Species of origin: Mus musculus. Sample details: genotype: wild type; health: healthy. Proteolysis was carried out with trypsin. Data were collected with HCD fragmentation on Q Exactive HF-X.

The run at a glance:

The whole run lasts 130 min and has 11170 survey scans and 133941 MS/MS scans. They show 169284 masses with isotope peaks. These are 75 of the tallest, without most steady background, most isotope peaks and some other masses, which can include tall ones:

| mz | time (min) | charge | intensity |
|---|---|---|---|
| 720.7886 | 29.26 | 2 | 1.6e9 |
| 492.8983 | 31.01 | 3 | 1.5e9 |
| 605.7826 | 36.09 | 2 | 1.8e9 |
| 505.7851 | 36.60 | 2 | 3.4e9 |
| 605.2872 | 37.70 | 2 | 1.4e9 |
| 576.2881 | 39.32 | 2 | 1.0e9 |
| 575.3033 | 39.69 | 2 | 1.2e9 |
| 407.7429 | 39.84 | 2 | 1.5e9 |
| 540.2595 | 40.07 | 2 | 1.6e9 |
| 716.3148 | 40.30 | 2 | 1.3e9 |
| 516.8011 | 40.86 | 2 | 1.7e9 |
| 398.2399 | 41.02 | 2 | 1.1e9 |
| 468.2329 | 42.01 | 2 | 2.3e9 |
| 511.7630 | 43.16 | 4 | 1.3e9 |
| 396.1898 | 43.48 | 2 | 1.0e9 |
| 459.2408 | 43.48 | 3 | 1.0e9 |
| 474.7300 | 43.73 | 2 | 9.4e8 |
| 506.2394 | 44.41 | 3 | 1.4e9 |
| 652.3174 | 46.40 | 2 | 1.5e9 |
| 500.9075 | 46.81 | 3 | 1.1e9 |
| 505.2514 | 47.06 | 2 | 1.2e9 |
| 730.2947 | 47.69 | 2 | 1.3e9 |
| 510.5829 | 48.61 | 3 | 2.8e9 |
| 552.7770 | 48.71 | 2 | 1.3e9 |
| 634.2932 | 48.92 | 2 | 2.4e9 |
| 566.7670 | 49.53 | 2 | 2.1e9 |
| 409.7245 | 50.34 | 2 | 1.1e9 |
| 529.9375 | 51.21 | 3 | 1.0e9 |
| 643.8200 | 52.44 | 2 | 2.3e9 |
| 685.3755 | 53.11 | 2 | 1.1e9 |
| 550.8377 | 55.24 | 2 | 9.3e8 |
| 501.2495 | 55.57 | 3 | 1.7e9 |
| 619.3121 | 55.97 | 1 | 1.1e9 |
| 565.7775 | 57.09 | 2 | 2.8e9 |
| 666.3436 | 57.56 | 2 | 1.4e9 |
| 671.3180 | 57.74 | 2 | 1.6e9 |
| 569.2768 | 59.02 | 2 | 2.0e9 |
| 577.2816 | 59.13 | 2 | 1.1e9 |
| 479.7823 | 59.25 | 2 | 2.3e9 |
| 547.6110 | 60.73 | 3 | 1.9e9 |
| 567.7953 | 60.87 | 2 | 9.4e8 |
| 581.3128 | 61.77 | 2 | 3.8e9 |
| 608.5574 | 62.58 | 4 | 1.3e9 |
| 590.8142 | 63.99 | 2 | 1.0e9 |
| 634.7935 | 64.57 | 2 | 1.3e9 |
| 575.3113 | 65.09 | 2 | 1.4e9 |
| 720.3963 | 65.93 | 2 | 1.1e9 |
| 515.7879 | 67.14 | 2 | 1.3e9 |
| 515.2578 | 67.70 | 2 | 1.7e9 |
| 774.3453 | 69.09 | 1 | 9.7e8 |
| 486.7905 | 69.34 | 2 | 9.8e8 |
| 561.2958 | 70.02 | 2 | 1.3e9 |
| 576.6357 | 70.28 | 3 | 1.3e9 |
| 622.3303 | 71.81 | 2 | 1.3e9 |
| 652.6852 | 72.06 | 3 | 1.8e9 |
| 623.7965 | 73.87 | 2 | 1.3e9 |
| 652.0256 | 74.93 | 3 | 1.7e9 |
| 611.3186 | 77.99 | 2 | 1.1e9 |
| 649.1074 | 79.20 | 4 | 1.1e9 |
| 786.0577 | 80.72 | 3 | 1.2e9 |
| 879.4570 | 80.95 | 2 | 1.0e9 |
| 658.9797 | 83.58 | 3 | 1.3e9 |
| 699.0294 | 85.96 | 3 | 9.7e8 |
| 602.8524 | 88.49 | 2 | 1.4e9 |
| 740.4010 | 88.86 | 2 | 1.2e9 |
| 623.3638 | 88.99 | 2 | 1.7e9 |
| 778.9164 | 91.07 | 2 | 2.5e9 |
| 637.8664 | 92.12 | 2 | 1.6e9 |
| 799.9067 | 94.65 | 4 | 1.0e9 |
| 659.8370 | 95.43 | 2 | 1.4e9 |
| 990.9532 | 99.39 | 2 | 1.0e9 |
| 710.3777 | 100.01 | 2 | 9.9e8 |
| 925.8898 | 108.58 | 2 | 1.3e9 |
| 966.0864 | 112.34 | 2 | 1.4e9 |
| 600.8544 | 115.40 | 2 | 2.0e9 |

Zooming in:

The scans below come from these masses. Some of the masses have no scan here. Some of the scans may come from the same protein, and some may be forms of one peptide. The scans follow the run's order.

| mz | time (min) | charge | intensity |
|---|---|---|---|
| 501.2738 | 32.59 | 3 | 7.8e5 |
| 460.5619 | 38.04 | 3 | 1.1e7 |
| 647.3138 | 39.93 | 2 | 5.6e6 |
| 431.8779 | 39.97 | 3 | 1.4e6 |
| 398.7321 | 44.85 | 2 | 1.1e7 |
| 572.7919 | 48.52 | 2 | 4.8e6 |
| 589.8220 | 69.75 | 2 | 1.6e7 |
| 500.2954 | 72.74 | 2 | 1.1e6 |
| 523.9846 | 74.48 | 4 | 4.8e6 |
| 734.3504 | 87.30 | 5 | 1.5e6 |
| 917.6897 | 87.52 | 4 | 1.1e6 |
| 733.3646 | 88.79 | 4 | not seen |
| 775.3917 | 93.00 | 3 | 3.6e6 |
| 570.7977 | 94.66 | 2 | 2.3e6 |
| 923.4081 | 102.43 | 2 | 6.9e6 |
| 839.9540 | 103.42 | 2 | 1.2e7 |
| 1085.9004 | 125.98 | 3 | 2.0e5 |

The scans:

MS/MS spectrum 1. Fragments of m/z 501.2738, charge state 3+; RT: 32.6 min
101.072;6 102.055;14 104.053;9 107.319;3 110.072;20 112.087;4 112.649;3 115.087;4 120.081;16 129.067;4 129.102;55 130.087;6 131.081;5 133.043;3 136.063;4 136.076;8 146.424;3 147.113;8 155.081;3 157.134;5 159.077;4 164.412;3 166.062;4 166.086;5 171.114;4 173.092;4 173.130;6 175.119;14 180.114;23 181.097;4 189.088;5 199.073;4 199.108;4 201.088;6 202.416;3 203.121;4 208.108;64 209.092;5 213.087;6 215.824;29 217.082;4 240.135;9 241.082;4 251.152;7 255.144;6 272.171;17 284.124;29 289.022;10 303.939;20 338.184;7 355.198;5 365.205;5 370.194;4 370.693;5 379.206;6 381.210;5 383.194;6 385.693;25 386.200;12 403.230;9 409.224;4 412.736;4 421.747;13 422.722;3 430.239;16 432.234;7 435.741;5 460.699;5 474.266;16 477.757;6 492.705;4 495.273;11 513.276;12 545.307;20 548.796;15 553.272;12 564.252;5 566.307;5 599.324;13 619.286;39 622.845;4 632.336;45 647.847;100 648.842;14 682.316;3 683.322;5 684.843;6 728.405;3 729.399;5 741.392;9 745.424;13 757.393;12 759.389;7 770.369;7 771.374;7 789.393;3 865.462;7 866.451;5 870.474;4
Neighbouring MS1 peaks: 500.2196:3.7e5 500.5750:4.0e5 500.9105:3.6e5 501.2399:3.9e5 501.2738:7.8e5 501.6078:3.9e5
Peptide matches:
- RKQQSEISAAVER, 0.99
Interpreted peaks: 101.072 Q immonium; 102.055 E immonium; 112.087 R-NH3 immonium; 175.119 y1; 370.194 b6-H2O++; 370.693 b6-NH3++; 379.206 b6++; 386.200 y3-NH3; 403.230 y3; 435.741 b7++; 474.266 y4; 495.273 p-H2O+++; 545.307 y5; 632.336 y6; 728.405 y7-NH3; 729.399 a6; 745.424 y7; 757.393 b6; 870.474 b7

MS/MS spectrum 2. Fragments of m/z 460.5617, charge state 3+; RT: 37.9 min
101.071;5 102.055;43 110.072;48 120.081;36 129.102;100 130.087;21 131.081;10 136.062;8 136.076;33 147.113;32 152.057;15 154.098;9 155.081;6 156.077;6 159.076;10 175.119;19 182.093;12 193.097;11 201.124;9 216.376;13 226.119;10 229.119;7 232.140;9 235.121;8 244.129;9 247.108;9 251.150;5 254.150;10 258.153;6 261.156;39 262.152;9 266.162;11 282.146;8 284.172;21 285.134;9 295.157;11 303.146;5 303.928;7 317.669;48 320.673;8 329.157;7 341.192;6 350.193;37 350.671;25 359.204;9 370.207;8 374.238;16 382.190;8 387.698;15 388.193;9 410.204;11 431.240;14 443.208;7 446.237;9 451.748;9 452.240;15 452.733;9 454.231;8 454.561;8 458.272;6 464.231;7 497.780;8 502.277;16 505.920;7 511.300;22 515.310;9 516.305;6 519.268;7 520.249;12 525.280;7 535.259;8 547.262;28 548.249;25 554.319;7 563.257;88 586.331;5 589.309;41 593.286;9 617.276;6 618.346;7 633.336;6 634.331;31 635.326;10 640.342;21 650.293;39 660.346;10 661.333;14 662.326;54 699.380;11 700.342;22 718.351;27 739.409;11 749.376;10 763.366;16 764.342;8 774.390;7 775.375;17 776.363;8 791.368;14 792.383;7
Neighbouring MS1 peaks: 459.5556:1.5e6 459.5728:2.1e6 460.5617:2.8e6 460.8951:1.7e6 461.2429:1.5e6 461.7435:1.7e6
Peptide matches:
- YREGGVESAFHK, 0.99
Interpreted peaks: 102.055 E immonium; 110.072 H immonium; 120.081 F immonium; 129.102 y1-H2O; 130.087 y1-NH3; 136.076 Y immonium; 147.113 y1; 266.162 y2-H2O; 284.172 y2; 295.157 y5++; 303.146 b2-NH3; 350.671 y6-H2O++; 431.240 y3; 454.561 p-H2O+++; 502.277 y4; 535.259 a5; 563.257 b5; 589.309 y5; 634.331 a6; 662.326 b6; 700.342 y6-H2O; 718.351 y6; 791.368 b7

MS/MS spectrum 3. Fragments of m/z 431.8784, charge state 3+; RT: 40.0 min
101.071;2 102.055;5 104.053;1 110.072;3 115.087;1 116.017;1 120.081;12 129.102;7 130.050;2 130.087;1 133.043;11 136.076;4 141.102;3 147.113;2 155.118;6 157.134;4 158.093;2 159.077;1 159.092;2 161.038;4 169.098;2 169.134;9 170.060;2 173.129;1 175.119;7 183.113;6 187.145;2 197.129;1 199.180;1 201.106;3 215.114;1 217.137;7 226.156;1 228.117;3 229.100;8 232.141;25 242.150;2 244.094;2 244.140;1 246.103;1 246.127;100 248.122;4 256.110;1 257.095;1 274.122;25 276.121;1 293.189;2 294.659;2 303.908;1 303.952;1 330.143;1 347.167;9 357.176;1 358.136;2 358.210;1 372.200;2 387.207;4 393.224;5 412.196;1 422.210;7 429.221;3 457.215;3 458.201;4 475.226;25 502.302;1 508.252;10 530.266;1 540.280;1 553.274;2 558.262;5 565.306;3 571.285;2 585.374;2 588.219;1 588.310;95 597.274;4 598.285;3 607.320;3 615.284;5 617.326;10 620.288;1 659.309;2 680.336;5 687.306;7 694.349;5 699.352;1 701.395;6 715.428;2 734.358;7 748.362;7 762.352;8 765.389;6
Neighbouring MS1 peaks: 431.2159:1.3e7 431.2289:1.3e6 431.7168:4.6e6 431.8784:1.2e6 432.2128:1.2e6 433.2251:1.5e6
Peptide matches:
- RSQGEEVDFAR, 0.90
Interpreted peaks: 101.071 Q immonium; 102.055 E immonium; 120.081 F immonium; 158.093 y1-NH3; 175.119 y1; 215.114 b4++; 244.140 b2; 372.200 b3; 393.224 y3; 412.196 b4-NH3; 429.221 b4; 508.252 y4; 530.266 a5; 558.262 b5; 607.320 y5; 659.309 a6; 687.306 b6

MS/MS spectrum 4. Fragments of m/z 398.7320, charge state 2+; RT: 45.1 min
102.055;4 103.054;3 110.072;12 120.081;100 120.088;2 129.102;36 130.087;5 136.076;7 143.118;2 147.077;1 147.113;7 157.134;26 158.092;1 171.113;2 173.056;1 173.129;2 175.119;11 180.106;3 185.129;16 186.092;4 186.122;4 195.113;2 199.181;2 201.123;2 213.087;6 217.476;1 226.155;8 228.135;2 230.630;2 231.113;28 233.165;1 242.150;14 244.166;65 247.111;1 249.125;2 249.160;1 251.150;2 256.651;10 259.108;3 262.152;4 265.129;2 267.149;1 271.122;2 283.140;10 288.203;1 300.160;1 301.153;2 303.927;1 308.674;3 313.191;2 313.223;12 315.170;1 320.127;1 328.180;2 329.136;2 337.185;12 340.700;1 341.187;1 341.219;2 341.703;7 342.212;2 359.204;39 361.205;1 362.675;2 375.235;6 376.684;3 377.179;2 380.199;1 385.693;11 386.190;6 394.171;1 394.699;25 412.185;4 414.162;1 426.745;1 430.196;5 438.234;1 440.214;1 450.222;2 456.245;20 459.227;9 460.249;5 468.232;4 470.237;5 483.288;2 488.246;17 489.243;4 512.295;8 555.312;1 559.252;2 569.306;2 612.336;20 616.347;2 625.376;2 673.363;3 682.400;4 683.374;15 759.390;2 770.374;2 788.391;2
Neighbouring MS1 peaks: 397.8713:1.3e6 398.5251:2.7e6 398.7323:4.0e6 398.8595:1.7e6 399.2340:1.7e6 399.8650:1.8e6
Peptide matches:
- LAGVPDPK, 0.99
Interpreted peaks: 129.102 y1-H2O; 130.087 y1-NH3; 147.113 y1; 157.134 a2; 185.129 b2; 226.155 y2-H2O; 228.135 int AGV; 242.150 b3; 244.166 y2; 313.223 a4; 341.219 b4; 438.234 y4-H2O; 456.245 y4; 555.312 y5; 612.336 y6; 683.374 y7

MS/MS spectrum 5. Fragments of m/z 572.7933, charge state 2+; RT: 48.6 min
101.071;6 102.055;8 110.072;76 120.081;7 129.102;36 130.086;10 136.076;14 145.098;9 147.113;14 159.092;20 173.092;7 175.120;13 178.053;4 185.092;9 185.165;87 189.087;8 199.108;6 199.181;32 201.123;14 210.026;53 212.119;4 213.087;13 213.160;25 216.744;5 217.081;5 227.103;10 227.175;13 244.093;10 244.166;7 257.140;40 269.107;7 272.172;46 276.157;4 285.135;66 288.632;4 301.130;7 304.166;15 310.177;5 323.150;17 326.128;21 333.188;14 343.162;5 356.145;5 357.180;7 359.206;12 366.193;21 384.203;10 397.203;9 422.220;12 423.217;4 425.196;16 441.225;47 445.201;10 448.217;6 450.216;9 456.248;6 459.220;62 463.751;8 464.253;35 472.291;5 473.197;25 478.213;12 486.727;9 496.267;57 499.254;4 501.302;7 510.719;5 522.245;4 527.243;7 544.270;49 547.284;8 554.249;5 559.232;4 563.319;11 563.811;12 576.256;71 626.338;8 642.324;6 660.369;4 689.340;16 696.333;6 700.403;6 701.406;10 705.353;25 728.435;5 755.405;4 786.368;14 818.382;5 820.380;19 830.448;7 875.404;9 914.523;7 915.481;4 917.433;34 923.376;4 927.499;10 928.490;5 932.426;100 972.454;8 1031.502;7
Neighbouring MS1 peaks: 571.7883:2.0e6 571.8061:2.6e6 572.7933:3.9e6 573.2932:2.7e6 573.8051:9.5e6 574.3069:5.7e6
Peptide matches:
- LVGGEIPC(+57.02)SGR, 0.99
Interpreted peaks: 102.055 E immonium; 175.120 y1; 185.165 a2; 213.160 b2; 244.093 int GGE; 288.632 y5++; 343.162 int VGGE; 456.248 b5; 559.232 y5-NH3; 576.256 y5; 689.340 y6; 818.382 y7; 875.404 y8; 932.426 y9; 1031.502 y10

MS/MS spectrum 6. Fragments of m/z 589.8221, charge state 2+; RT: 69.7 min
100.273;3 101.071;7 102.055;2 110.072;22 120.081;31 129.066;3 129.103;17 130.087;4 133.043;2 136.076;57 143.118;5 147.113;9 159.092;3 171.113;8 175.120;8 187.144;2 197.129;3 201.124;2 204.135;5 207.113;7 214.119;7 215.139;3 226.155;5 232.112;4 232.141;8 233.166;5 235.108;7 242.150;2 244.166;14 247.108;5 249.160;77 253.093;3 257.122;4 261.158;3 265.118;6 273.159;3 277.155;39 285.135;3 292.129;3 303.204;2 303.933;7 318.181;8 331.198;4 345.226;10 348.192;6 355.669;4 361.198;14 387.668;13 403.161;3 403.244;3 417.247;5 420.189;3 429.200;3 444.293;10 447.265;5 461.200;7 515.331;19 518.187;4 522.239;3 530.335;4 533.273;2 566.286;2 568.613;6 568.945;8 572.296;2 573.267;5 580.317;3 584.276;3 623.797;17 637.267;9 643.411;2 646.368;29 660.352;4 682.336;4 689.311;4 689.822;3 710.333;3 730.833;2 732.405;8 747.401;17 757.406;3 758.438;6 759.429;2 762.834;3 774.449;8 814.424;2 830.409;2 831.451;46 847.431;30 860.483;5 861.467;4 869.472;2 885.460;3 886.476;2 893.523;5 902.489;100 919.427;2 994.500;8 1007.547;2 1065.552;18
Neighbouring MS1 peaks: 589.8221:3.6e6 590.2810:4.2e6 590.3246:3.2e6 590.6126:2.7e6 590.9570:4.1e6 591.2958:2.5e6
Peptide matches:
- IYAGQMAVLGR, 0.99
Interpreted peaks: 101.071 Q immonium; 129.066 int AG; 136.076 Y immonium; 143.118 int AV-CO; 171.113 int AV; 175.120 y1; 207.113 int YA-CO; 232.141 y2; 235.108 int YA; 249.160 a2; 257.122 int AGQ; 277.155 b2; 292.129 int YAG; 345.226 y3; 348.192 b3; 420.189 int YAGQ; 444.293 y4; 515.331 y5; 533.273 b5; 646.368 y6; 757.406 y7-NH3; 814.424 y8-NH3; 831.451 y8; 885.460 y9-NH3; 902.489 y9; 1065.552 y10
Likely also present: RVFITDDFHDM(+15.99)MPK, charge 3, m/z 589.95; its peaks: 147.113 y1; 244.166 y2; 403.244 b3; 522.239 y4; 637.267 y5; 732.405 b6; 847.431 b7; 994.500 b8

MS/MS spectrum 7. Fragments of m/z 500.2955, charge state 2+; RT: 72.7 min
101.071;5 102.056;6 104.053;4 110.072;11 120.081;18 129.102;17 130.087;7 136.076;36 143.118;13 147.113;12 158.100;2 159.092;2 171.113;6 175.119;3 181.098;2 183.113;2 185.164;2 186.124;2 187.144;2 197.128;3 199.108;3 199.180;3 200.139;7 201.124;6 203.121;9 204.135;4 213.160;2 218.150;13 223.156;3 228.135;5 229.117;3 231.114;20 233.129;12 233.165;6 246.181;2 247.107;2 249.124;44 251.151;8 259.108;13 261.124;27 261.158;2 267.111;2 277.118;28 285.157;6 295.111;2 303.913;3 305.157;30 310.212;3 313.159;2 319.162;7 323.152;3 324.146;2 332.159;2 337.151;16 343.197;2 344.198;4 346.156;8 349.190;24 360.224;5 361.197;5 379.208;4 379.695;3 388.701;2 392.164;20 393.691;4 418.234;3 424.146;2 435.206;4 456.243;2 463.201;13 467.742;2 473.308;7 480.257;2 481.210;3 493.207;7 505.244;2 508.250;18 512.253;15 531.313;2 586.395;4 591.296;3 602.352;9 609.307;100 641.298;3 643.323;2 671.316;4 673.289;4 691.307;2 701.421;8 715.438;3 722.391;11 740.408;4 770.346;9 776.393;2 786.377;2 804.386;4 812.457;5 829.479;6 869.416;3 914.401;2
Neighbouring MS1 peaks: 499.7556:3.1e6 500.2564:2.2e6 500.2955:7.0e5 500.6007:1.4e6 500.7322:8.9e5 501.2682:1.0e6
Peptide matches:
- GINIALVN(+0.98)GK, 0.90
Interpreted peaks: 129.102 y1-H2O; 130.087 y1-NH3; 143.118 a2; 147.113 y1; 171.113 b2; 186.124 y2-H2O; 204.135 y2; 285.157 b3; 319.162 y3; 418.234 y4; 531.313 y5; 602.352 y6; 715.438 y7; 812.457 y8-NH3; 829.479 y8

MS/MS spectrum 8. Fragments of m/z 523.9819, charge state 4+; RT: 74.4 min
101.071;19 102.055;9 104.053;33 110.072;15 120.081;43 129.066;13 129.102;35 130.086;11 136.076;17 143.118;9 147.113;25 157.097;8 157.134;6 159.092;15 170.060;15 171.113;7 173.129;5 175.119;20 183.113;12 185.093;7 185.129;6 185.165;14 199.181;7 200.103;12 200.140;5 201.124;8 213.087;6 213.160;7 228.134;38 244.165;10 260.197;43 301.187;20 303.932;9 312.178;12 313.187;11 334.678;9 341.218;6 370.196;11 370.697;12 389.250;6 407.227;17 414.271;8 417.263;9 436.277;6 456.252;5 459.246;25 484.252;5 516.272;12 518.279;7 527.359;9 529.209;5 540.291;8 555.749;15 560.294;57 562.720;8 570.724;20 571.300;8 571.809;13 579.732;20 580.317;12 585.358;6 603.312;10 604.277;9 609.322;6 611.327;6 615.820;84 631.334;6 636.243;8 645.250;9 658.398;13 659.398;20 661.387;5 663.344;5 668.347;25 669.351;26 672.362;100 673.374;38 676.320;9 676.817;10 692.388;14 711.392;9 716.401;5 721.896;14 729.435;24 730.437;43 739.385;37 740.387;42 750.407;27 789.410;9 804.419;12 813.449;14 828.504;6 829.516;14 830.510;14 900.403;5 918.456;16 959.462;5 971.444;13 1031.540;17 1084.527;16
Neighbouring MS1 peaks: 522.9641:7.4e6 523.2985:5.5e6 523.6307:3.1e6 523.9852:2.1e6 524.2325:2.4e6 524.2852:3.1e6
Peptide matches:
- PSQMEHAM(+15.99)ETMMLTFHR, 0.50
- PSQM(+15.99)EHAMETMMLTFHR, 0.45
These differ only in where the modification sits.
Interpreted peaks under the best match: 101.071 Q immonium; 102.055 E immonium; 104.053 M immonium; 110.072 H immonium; 120.081 F immonium; 157.097 a2; 175.119 y1; 185.093 b2; 312.178 y2; 459.246 y3; 529.209 b9++; 560.294 y4; 570.724 b10-H2O++; 579.732 b10++; 636.243 b11-H2O++; 645.250 b11++; 673.374 y5; 804.419 y6
Likely also present: AGVLAQLEEERDLK, charge 3, m/z 524.29; its peaks: 129.066 b2; 147.113 y1; 228.134 b3; 260.197 y2; 341.218 b4; 789.410 y6; 918.456 y7; 1031.540 y8

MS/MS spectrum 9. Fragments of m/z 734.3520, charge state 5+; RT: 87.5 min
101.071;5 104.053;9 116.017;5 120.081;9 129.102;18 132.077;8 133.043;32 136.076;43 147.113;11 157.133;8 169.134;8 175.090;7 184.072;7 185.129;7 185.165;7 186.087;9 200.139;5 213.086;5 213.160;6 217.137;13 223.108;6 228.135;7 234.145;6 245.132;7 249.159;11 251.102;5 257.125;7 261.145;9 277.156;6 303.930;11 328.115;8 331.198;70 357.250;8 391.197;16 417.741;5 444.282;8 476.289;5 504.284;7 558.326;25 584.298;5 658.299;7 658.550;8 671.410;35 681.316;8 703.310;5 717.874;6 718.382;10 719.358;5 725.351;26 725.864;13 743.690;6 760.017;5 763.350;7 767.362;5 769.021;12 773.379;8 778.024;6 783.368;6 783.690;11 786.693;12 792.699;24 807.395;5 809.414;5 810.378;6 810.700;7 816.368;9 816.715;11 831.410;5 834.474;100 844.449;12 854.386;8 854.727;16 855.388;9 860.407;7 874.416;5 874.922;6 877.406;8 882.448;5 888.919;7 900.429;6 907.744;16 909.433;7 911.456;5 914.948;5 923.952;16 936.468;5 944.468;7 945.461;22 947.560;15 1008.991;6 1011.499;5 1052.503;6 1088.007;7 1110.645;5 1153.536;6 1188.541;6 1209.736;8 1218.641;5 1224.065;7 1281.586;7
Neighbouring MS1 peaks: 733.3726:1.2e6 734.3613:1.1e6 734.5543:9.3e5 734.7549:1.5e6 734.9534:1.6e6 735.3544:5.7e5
Peptide matches:
- IMQQMSDHRYDKLTVPDDMAANC(+57.02)IYLNIPSK, 0.99
Interpreted peaks: 101.071 Q immonium; 104.053 M immonium; 129.102 y1-H2O; 133.043 C(cam) immonium; 136.076 Y immonium; 147.113 y1; 186.087 int AN; 200.139 int LN-CO; 213.086 int PD; 217.137 a2; 228.135 int LN; 234.145 y2; 245.132 b2; 249.159 int IY-CO; 257.125 int QQ; 277.156 int IY; 328.115 int PDD; 331.198 y3; 391.197 int YLN; 417.741 y7++; 444.282 y4; 504.284 int IYLN; 558.326 y5; 671.410 y6; 703.310 b11++; 769.021 b19+++; 792.699 b20+++; 816.368 b21+++; 834.474 y7; 854.386 b22+++; 854.727 b22+++ iso1; 874.416 b14++; 874.922 b14++ iso1; 907.744 b23+++; 914.948 b15-H2O++; 923.952 b15++; 945.461 y24+++; 947.560 y8; 1011.499 y18++; 1188.541 b20++; 1224.065 b21++

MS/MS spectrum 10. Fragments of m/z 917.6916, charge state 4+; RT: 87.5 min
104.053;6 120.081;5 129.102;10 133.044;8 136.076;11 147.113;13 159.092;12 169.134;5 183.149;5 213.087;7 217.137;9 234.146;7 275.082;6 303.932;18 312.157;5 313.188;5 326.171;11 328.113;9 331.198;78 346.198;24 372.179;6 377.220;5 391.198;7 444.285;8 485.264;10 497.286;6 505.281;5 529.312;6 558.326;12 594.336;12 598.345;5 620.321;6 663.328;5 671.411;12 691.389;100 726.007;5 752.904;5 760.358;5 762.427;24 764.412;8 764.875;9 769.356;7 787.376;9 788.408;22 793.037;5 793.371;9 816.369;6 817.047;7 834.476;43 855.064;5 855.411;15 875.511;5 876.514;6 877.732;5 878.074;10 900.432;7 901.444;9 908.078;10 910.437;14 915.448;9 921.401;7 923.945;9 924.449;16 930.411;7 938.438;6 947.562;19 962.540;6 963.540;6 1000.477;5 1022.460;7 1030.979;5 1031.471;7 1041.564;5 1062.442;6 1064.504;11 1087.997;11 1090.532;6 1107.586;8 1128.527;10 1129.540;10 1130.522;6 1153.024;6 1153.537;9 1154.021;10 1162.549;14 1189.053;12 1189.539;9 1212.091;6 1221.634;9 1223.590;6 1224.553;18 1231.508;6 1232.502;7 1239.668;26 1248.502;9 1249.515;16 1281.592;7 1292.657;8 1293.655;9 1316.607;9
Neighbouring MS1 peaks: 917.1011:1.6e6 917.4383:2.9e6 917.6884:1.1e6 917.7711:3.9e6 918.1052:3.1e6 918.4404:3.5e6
The same neutral mass as scan 9, in a different charge state and at about the same time. Recurring here: scan 9's y1, y2, y3, y4, y5, y6, y7 and y8.
Peptide matches:
- IMQQMSDHRYDKLTVPDDMAANC(+57.02)IYLNIPSK, 0.90
Interpreted peaks: 104.053 M immonium; 129.102 y1-H2O; 133.044 C(cam) immonium; 136.076 Y immonium; 147.113 y1; 217.137 a2; 234.146 y2; 312.157 int VPD; 313.188 y3-H2O; 328.113 int PDD; 331.198 y3; 391.198 int YLN; 444.285 y4; 558.326 y5; 671.411 y6; 816.369 b21+++; 834.476 y7; 915.448 b15-NH3++; 923.945 b15++; 924.449 b15++ iso1; 947.562 y8; 1107.586 y9; 1153.024 b19++; 1221.634 y10; 1292.657 y11; 1293.655 y11 iso1

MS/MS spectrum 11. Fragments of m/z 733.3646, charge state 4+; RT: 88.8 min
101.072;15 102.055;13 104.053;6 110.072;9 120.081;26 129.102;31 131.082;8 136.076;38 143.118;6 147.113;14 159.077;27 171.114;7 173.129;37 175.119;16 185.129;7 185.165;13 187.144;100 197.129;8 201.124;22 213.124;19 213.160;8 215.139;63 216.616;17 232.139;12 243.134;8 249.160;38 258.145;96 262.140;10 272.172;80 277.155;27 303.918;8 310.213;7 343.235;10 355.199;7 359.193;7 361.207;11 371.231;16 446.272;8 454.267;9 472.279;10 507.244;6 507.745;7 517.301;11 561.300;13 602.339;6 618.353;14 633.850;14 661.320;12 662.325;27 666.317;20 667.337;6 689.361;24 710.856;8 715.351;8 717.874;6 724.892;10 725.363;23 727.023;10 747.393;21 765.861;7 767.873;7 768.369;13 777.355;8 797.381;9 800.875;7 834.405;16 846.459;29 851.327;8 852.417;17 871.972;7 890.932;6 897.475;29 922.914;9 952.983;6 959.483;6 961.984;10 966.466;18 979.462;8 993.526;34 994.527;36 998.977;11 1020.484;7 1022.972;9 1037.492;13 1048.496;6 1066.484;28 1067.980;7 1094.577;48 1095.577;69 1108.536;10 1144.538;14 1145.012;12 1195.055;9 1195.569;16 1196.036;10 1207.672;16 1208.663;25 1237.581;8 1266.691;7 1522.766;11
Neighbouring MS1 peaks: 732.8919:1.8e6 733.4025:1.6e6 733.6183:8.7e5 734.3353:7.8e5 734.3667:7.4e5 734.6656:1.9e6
Peptide matches:
- TILTLTGVSSLEDVKSNQESDC(+57.02)MFKK, 0.90
Interpreted peaks: 101.072 Q immonium; 102.055 E immonium; 104.053 M immonium; 120.081 F immonium; 129.102 y1-H2O; 147.113 y1; 187.144 a2; 197.129 b2-H2O; 215.139 b2; 310.213 b3-H2O; 800.875 y13++; 922.914 y15++; 979.462 y16++; 1022.972 y17++; 1066.484 y18++; 1144.538 y20++; 1195.055 y21++
Likely also present: EMEENFALEAANYQDTIGR, charge 3, m/z 734.33; its peaks: 175.119 y1; 232.139 y2; 446.272 y4; 561.300 y5; 689.361 y6; 851.327 b7; 852.417 y7; 966.466 y8; 1108.536 y10; 1237.581 y11

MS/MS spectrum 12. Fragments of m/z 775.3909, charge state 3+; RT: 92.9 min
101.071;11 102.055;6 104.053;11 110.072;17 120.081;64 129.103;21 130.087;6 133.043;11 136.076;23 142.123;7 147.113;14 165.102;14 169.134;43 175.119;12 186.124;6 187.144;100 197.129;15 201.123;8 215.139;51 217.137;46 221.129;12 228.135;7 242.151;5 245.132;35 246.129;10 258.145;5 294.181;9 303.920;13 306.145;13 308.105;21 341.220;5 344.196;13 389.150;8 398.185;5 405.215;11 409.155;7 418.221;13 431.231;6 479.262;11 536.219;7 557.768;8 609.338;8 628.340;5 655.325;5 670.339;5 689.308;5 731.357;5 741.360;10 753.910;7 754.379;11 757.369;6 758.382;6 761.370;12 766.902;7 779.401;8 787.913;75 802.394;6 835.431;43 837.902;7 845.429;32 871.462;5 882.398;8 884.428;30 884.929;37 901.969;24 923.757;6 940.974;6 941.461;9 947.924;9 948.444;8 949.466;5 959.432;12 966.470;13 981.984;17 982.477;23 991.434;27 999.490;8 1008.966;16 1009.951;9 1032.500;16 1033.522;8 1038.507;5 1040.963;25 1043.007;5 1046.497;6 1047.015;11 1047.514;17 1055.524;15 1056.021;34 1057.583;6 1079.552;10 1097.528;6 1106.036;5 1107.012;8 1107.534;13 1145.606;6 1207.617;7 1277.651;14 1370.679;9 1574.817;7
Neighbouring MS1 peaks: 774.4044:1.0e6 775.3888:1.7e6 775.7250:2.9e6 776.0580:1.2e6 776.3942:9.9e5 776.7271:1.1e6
Peptide matches:
- ITFC(+57.02)IDPSLGLNEEQKGFQK, 0.99
Interpreted peaks: 101.071 Q immonium; 102.055 E immonium; 120.081 F immonium; 129.103 y1-H2O; 130.087 y1-NH3; 133.043 C(cam) immonium; 147.113 y1; 187.144 a2; 197.129 b2-H2O; 215.139 b2; 258.145 y2-NH3; 344.196 b3-H2O; 389.150 int C(+57.02)ID; 405.215 y3-NH3; 409.155 int TFC(+57.02); 479.262 y4; 536.219 int FC(+57.02)ID; 779.401 y14-NH3++; 787.913 y14++; 845.429 y15++; 901.969 y16++; 981.984 y17++; 1047.514 b9; 1055.524 y18++; 1056.021 y18++ iso1; 1097.528 y19-NH3++; 1106.036 y19++; 1107.534 y9; 1277.651 y11; 1574.817 y14

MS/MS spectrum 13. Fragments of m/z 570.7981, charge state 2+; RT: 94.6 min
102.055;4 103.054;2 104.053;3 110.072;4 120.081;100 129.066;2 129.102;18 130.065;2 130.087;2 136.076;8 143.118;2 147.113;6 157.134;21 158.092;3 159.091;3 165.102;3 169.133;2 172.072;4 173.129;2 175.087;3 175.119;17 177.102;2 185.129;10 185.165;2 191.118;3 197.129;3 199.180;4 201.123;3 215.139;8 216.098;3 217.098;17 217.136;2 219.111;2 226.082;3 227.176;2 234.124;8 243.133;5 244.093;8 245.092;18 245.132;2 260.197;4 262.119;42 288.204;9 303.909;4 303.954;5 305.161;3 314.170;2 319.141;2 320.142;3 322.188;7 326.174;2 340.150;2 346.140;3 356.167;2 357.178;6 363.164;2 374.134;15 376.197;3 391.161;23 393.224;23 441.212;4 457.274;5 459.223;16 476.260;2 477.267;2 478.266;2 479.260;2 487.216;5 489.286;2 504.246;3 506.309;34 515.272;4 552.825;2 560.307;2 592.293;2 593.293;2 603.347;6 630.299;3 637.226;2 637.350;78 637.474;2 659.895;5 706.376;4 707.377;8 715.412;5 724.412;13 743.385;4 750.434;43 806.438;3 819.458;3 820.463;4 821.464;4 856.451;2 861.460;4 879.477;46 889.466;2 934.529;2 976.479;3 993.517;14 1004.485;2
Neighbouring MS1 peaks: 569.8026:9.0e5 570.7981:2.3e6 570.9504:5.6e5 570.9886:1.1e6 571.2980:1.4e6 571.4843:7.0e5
Peptide matches:
- FNELMIAFR, 0.99
Interpreted peaks: 102.055 E immonium; 104.053 M immonium; 120.081 F immonium; 157.134 int IA-CO; 158.092 y1-NH3; 175.119 y1; 185.129 int IA; 191.118 int AF-CO; 215.139 int EL-CO; 216.098 int NE-CO; 217.136 int LM-CO; 219.111 int AF; 226.082 int NE-H2O; 234.124 a2; 243.133 int EL; 244.093 int NE; 245.092 b2-NH3; 245.132 int LM; 262.119 b2; 305.161 y2-NH3; 322.188 y2; 357.178 int NEL; 363.164 a3; 374.134 b3-NH3; 376.197 y3-NH3; 391.161 b3; 393.224 y3; 487.216 b4-NH3; 489.286 y4-NH3; 504.246 b4; 506.309 y4; 637.350 y5; 750.434 y6; 861.460 y7-H2O; 879.477 y7; 993.517 y8

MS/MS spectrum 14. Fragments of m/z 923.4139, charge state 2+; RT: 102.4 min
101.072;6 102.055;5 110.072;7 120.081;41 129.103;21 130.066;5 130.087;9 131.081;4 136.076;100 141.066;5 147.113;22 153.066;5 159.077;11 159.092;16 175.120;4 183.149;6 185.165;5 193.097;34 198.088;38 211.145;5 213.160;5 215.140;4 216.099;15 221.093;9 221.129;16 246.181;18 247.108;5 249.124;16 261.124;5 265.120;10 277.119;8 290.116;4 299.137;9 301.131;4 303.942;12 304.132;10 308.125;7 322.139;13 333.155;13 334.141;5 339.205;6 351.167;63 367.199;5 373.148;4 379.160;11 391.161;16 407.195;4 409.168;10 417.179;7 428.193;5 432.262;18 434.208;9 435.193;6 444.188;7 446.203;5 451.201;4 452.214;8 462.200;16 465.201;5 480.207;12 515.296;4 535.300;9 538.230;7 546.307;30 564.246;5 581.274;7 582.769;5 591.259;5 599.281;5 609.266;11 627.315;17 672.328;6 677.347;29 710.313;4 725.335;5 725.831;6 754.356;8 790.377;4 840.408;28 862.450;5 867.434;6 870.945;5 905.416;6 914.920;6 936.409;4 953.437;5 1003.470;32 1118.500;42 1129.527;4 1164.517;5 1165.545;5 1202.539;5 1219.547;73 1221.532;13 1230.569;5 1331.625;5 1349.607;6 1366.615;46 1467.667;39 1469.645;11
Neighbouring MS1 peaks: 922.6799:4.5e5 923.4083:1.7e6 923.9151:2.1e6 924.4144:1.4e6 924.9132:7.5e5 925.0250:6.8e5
Peptide matches:
- ASGYTFTDYYMNWVK, 0.99
Interpreted peaks: 120.081 F immonium; 129.103 y1-H2O; 130.087 y1-NH3; 131.081 a2; 136.076 Y immonium; 141.066 b2-H2O; 147.113 y1; 159.077 b2; 159.092 W immonium; 193.097 int GY-CO; 198.088 b3-H2O; 216.099 b3; 221.093 int GY; 221.129 int TF-CO; 246.181 y2; 247.108 int YT-H2O; 249.124 int TF; 265.120 int YT; 290.116 int SGY-H2O; 301.131 int NW; 304.132 int GYT-H2O; 308.125 int SGY; 322.139 int GYT; 351.167 a4; 379.160 b4; 432.262 y3; 452.214 a5; 462.200 b5-H2O; 465.201 int TFTD; 480.207 b5; 546.307 y4; 609.266 b6-H2O; 677.347 y5; 710.313 b7-H2O; 725.335 y11-H2O++; 725.831 y11-H2O++ iso1; 840.408 y6; 1003.470 y7; 1118.500 y8; 1219.547 y9; 1366.615 y10; 1467.667 y11

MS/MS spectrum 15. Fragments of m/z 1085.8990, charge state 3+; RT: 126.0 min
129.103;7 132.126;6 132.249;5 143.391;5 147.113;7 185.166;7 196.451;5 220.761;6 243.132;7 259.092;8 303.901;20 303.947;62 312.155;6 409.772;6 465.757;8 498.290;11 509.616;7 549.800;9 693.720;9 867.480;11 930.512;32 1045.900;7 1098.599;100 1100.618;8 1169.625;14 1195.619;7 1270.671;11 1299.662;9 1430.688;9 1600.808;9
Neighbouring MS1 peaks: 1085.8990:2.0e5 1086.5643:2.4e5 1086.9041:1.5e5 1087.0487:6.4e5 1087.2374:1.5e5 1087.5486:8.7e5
Peptide matches:
- ELVGVLQQLGFDISEEEVTAPAPATC(+57.02)QILK, 0.90
Interpreted peaks: 129.103 y1-H2O; 147.113 y1; 243.132 b2; 259.092 int EE; 465.757 y8++; 498.290 b5; 549.800 y10++; 867.480 b8; 930.512 y8; 1098.599 y10; 1169.625 y11; 1270.671 y12

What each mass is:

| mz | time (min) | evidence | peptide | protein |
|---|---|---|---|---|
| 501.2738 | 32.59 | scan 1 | RKQQSEISAAVER | Prrc2c |
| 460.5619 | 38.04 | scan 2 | YREGGVESAFHK | Capg |
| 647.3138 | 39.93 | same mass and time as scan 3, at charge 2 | RSQGEEVDFAR | Ddah1 |
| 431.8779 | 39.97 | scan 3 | RSQGEEVDFAR | Ddah1 |
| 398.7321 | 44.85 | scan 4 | LAGVPDPK | Pgp |
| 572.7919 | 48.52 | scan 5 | LVGGEIPC(+57.02)SGR | Cd163 |
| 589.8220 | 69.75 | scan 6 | IYAGQMAVLGR | Coq7 |
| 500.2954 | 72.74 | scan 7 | GINIALVN(+0.98)GK | Fam3c |
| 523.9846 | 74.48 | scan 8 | PSQMEHAM(+15.99)ETMMLTFHR (site uncertain) | S100a10 |
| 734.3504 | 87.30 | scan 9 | IMQQMSDHRYDKLTVPDDMAANC(+57.02)IYLNIPSK | Ddah1 |
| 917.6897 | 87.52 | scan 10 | IMQQMSDHRYDKLTVPDDMAANC(+57.02)IYLNIPSK | Ddah1 |
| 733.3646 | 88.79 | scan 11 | TILTLTGVSSLEDVKSNQESDC(+57.02)MFKK | Pgp |
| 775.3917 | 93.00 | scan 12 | ITFC(+57.02)IDPSLGLNEEQKGFQK | Acad8 |
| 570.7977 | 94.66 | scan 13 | FNELMIAFR | Coq7 |
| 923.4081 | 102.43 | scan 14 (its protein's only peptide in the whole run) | ASGYTFTDYYMNWVK | Ighv1-26 (rests on one peptide) |
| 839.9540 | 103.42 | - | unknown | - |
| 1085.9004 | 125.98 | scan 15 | ELVGVLQQLGFDISEEEVTAPAPATC(+57.02)QILK | Lhpp |

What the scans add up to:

- Scans 3, 9 and 10: 2 peptides of N(G),N(G)-dimethylarginine dimethylaminohydrolase 1 (Ddah1, Q9CWS0). These scans cover residues 32-42 and 200-230 of its 285 residues.
- Scans 4 and 11: 2 peptides of Glycerol-3-phosphate phosphatase (Pgp, Q8CHP8). These scans cover residues 113-120 and 276-301 of its 321 residues.
- Scans 6 and 13: 2 peptides of NADPH-dependent 3-demethoxyubiquinone 3-hydroxylase, mitochondrial (Coq7, P97478). These scans cover residues 66-76 and 97-105 of its 217 residues.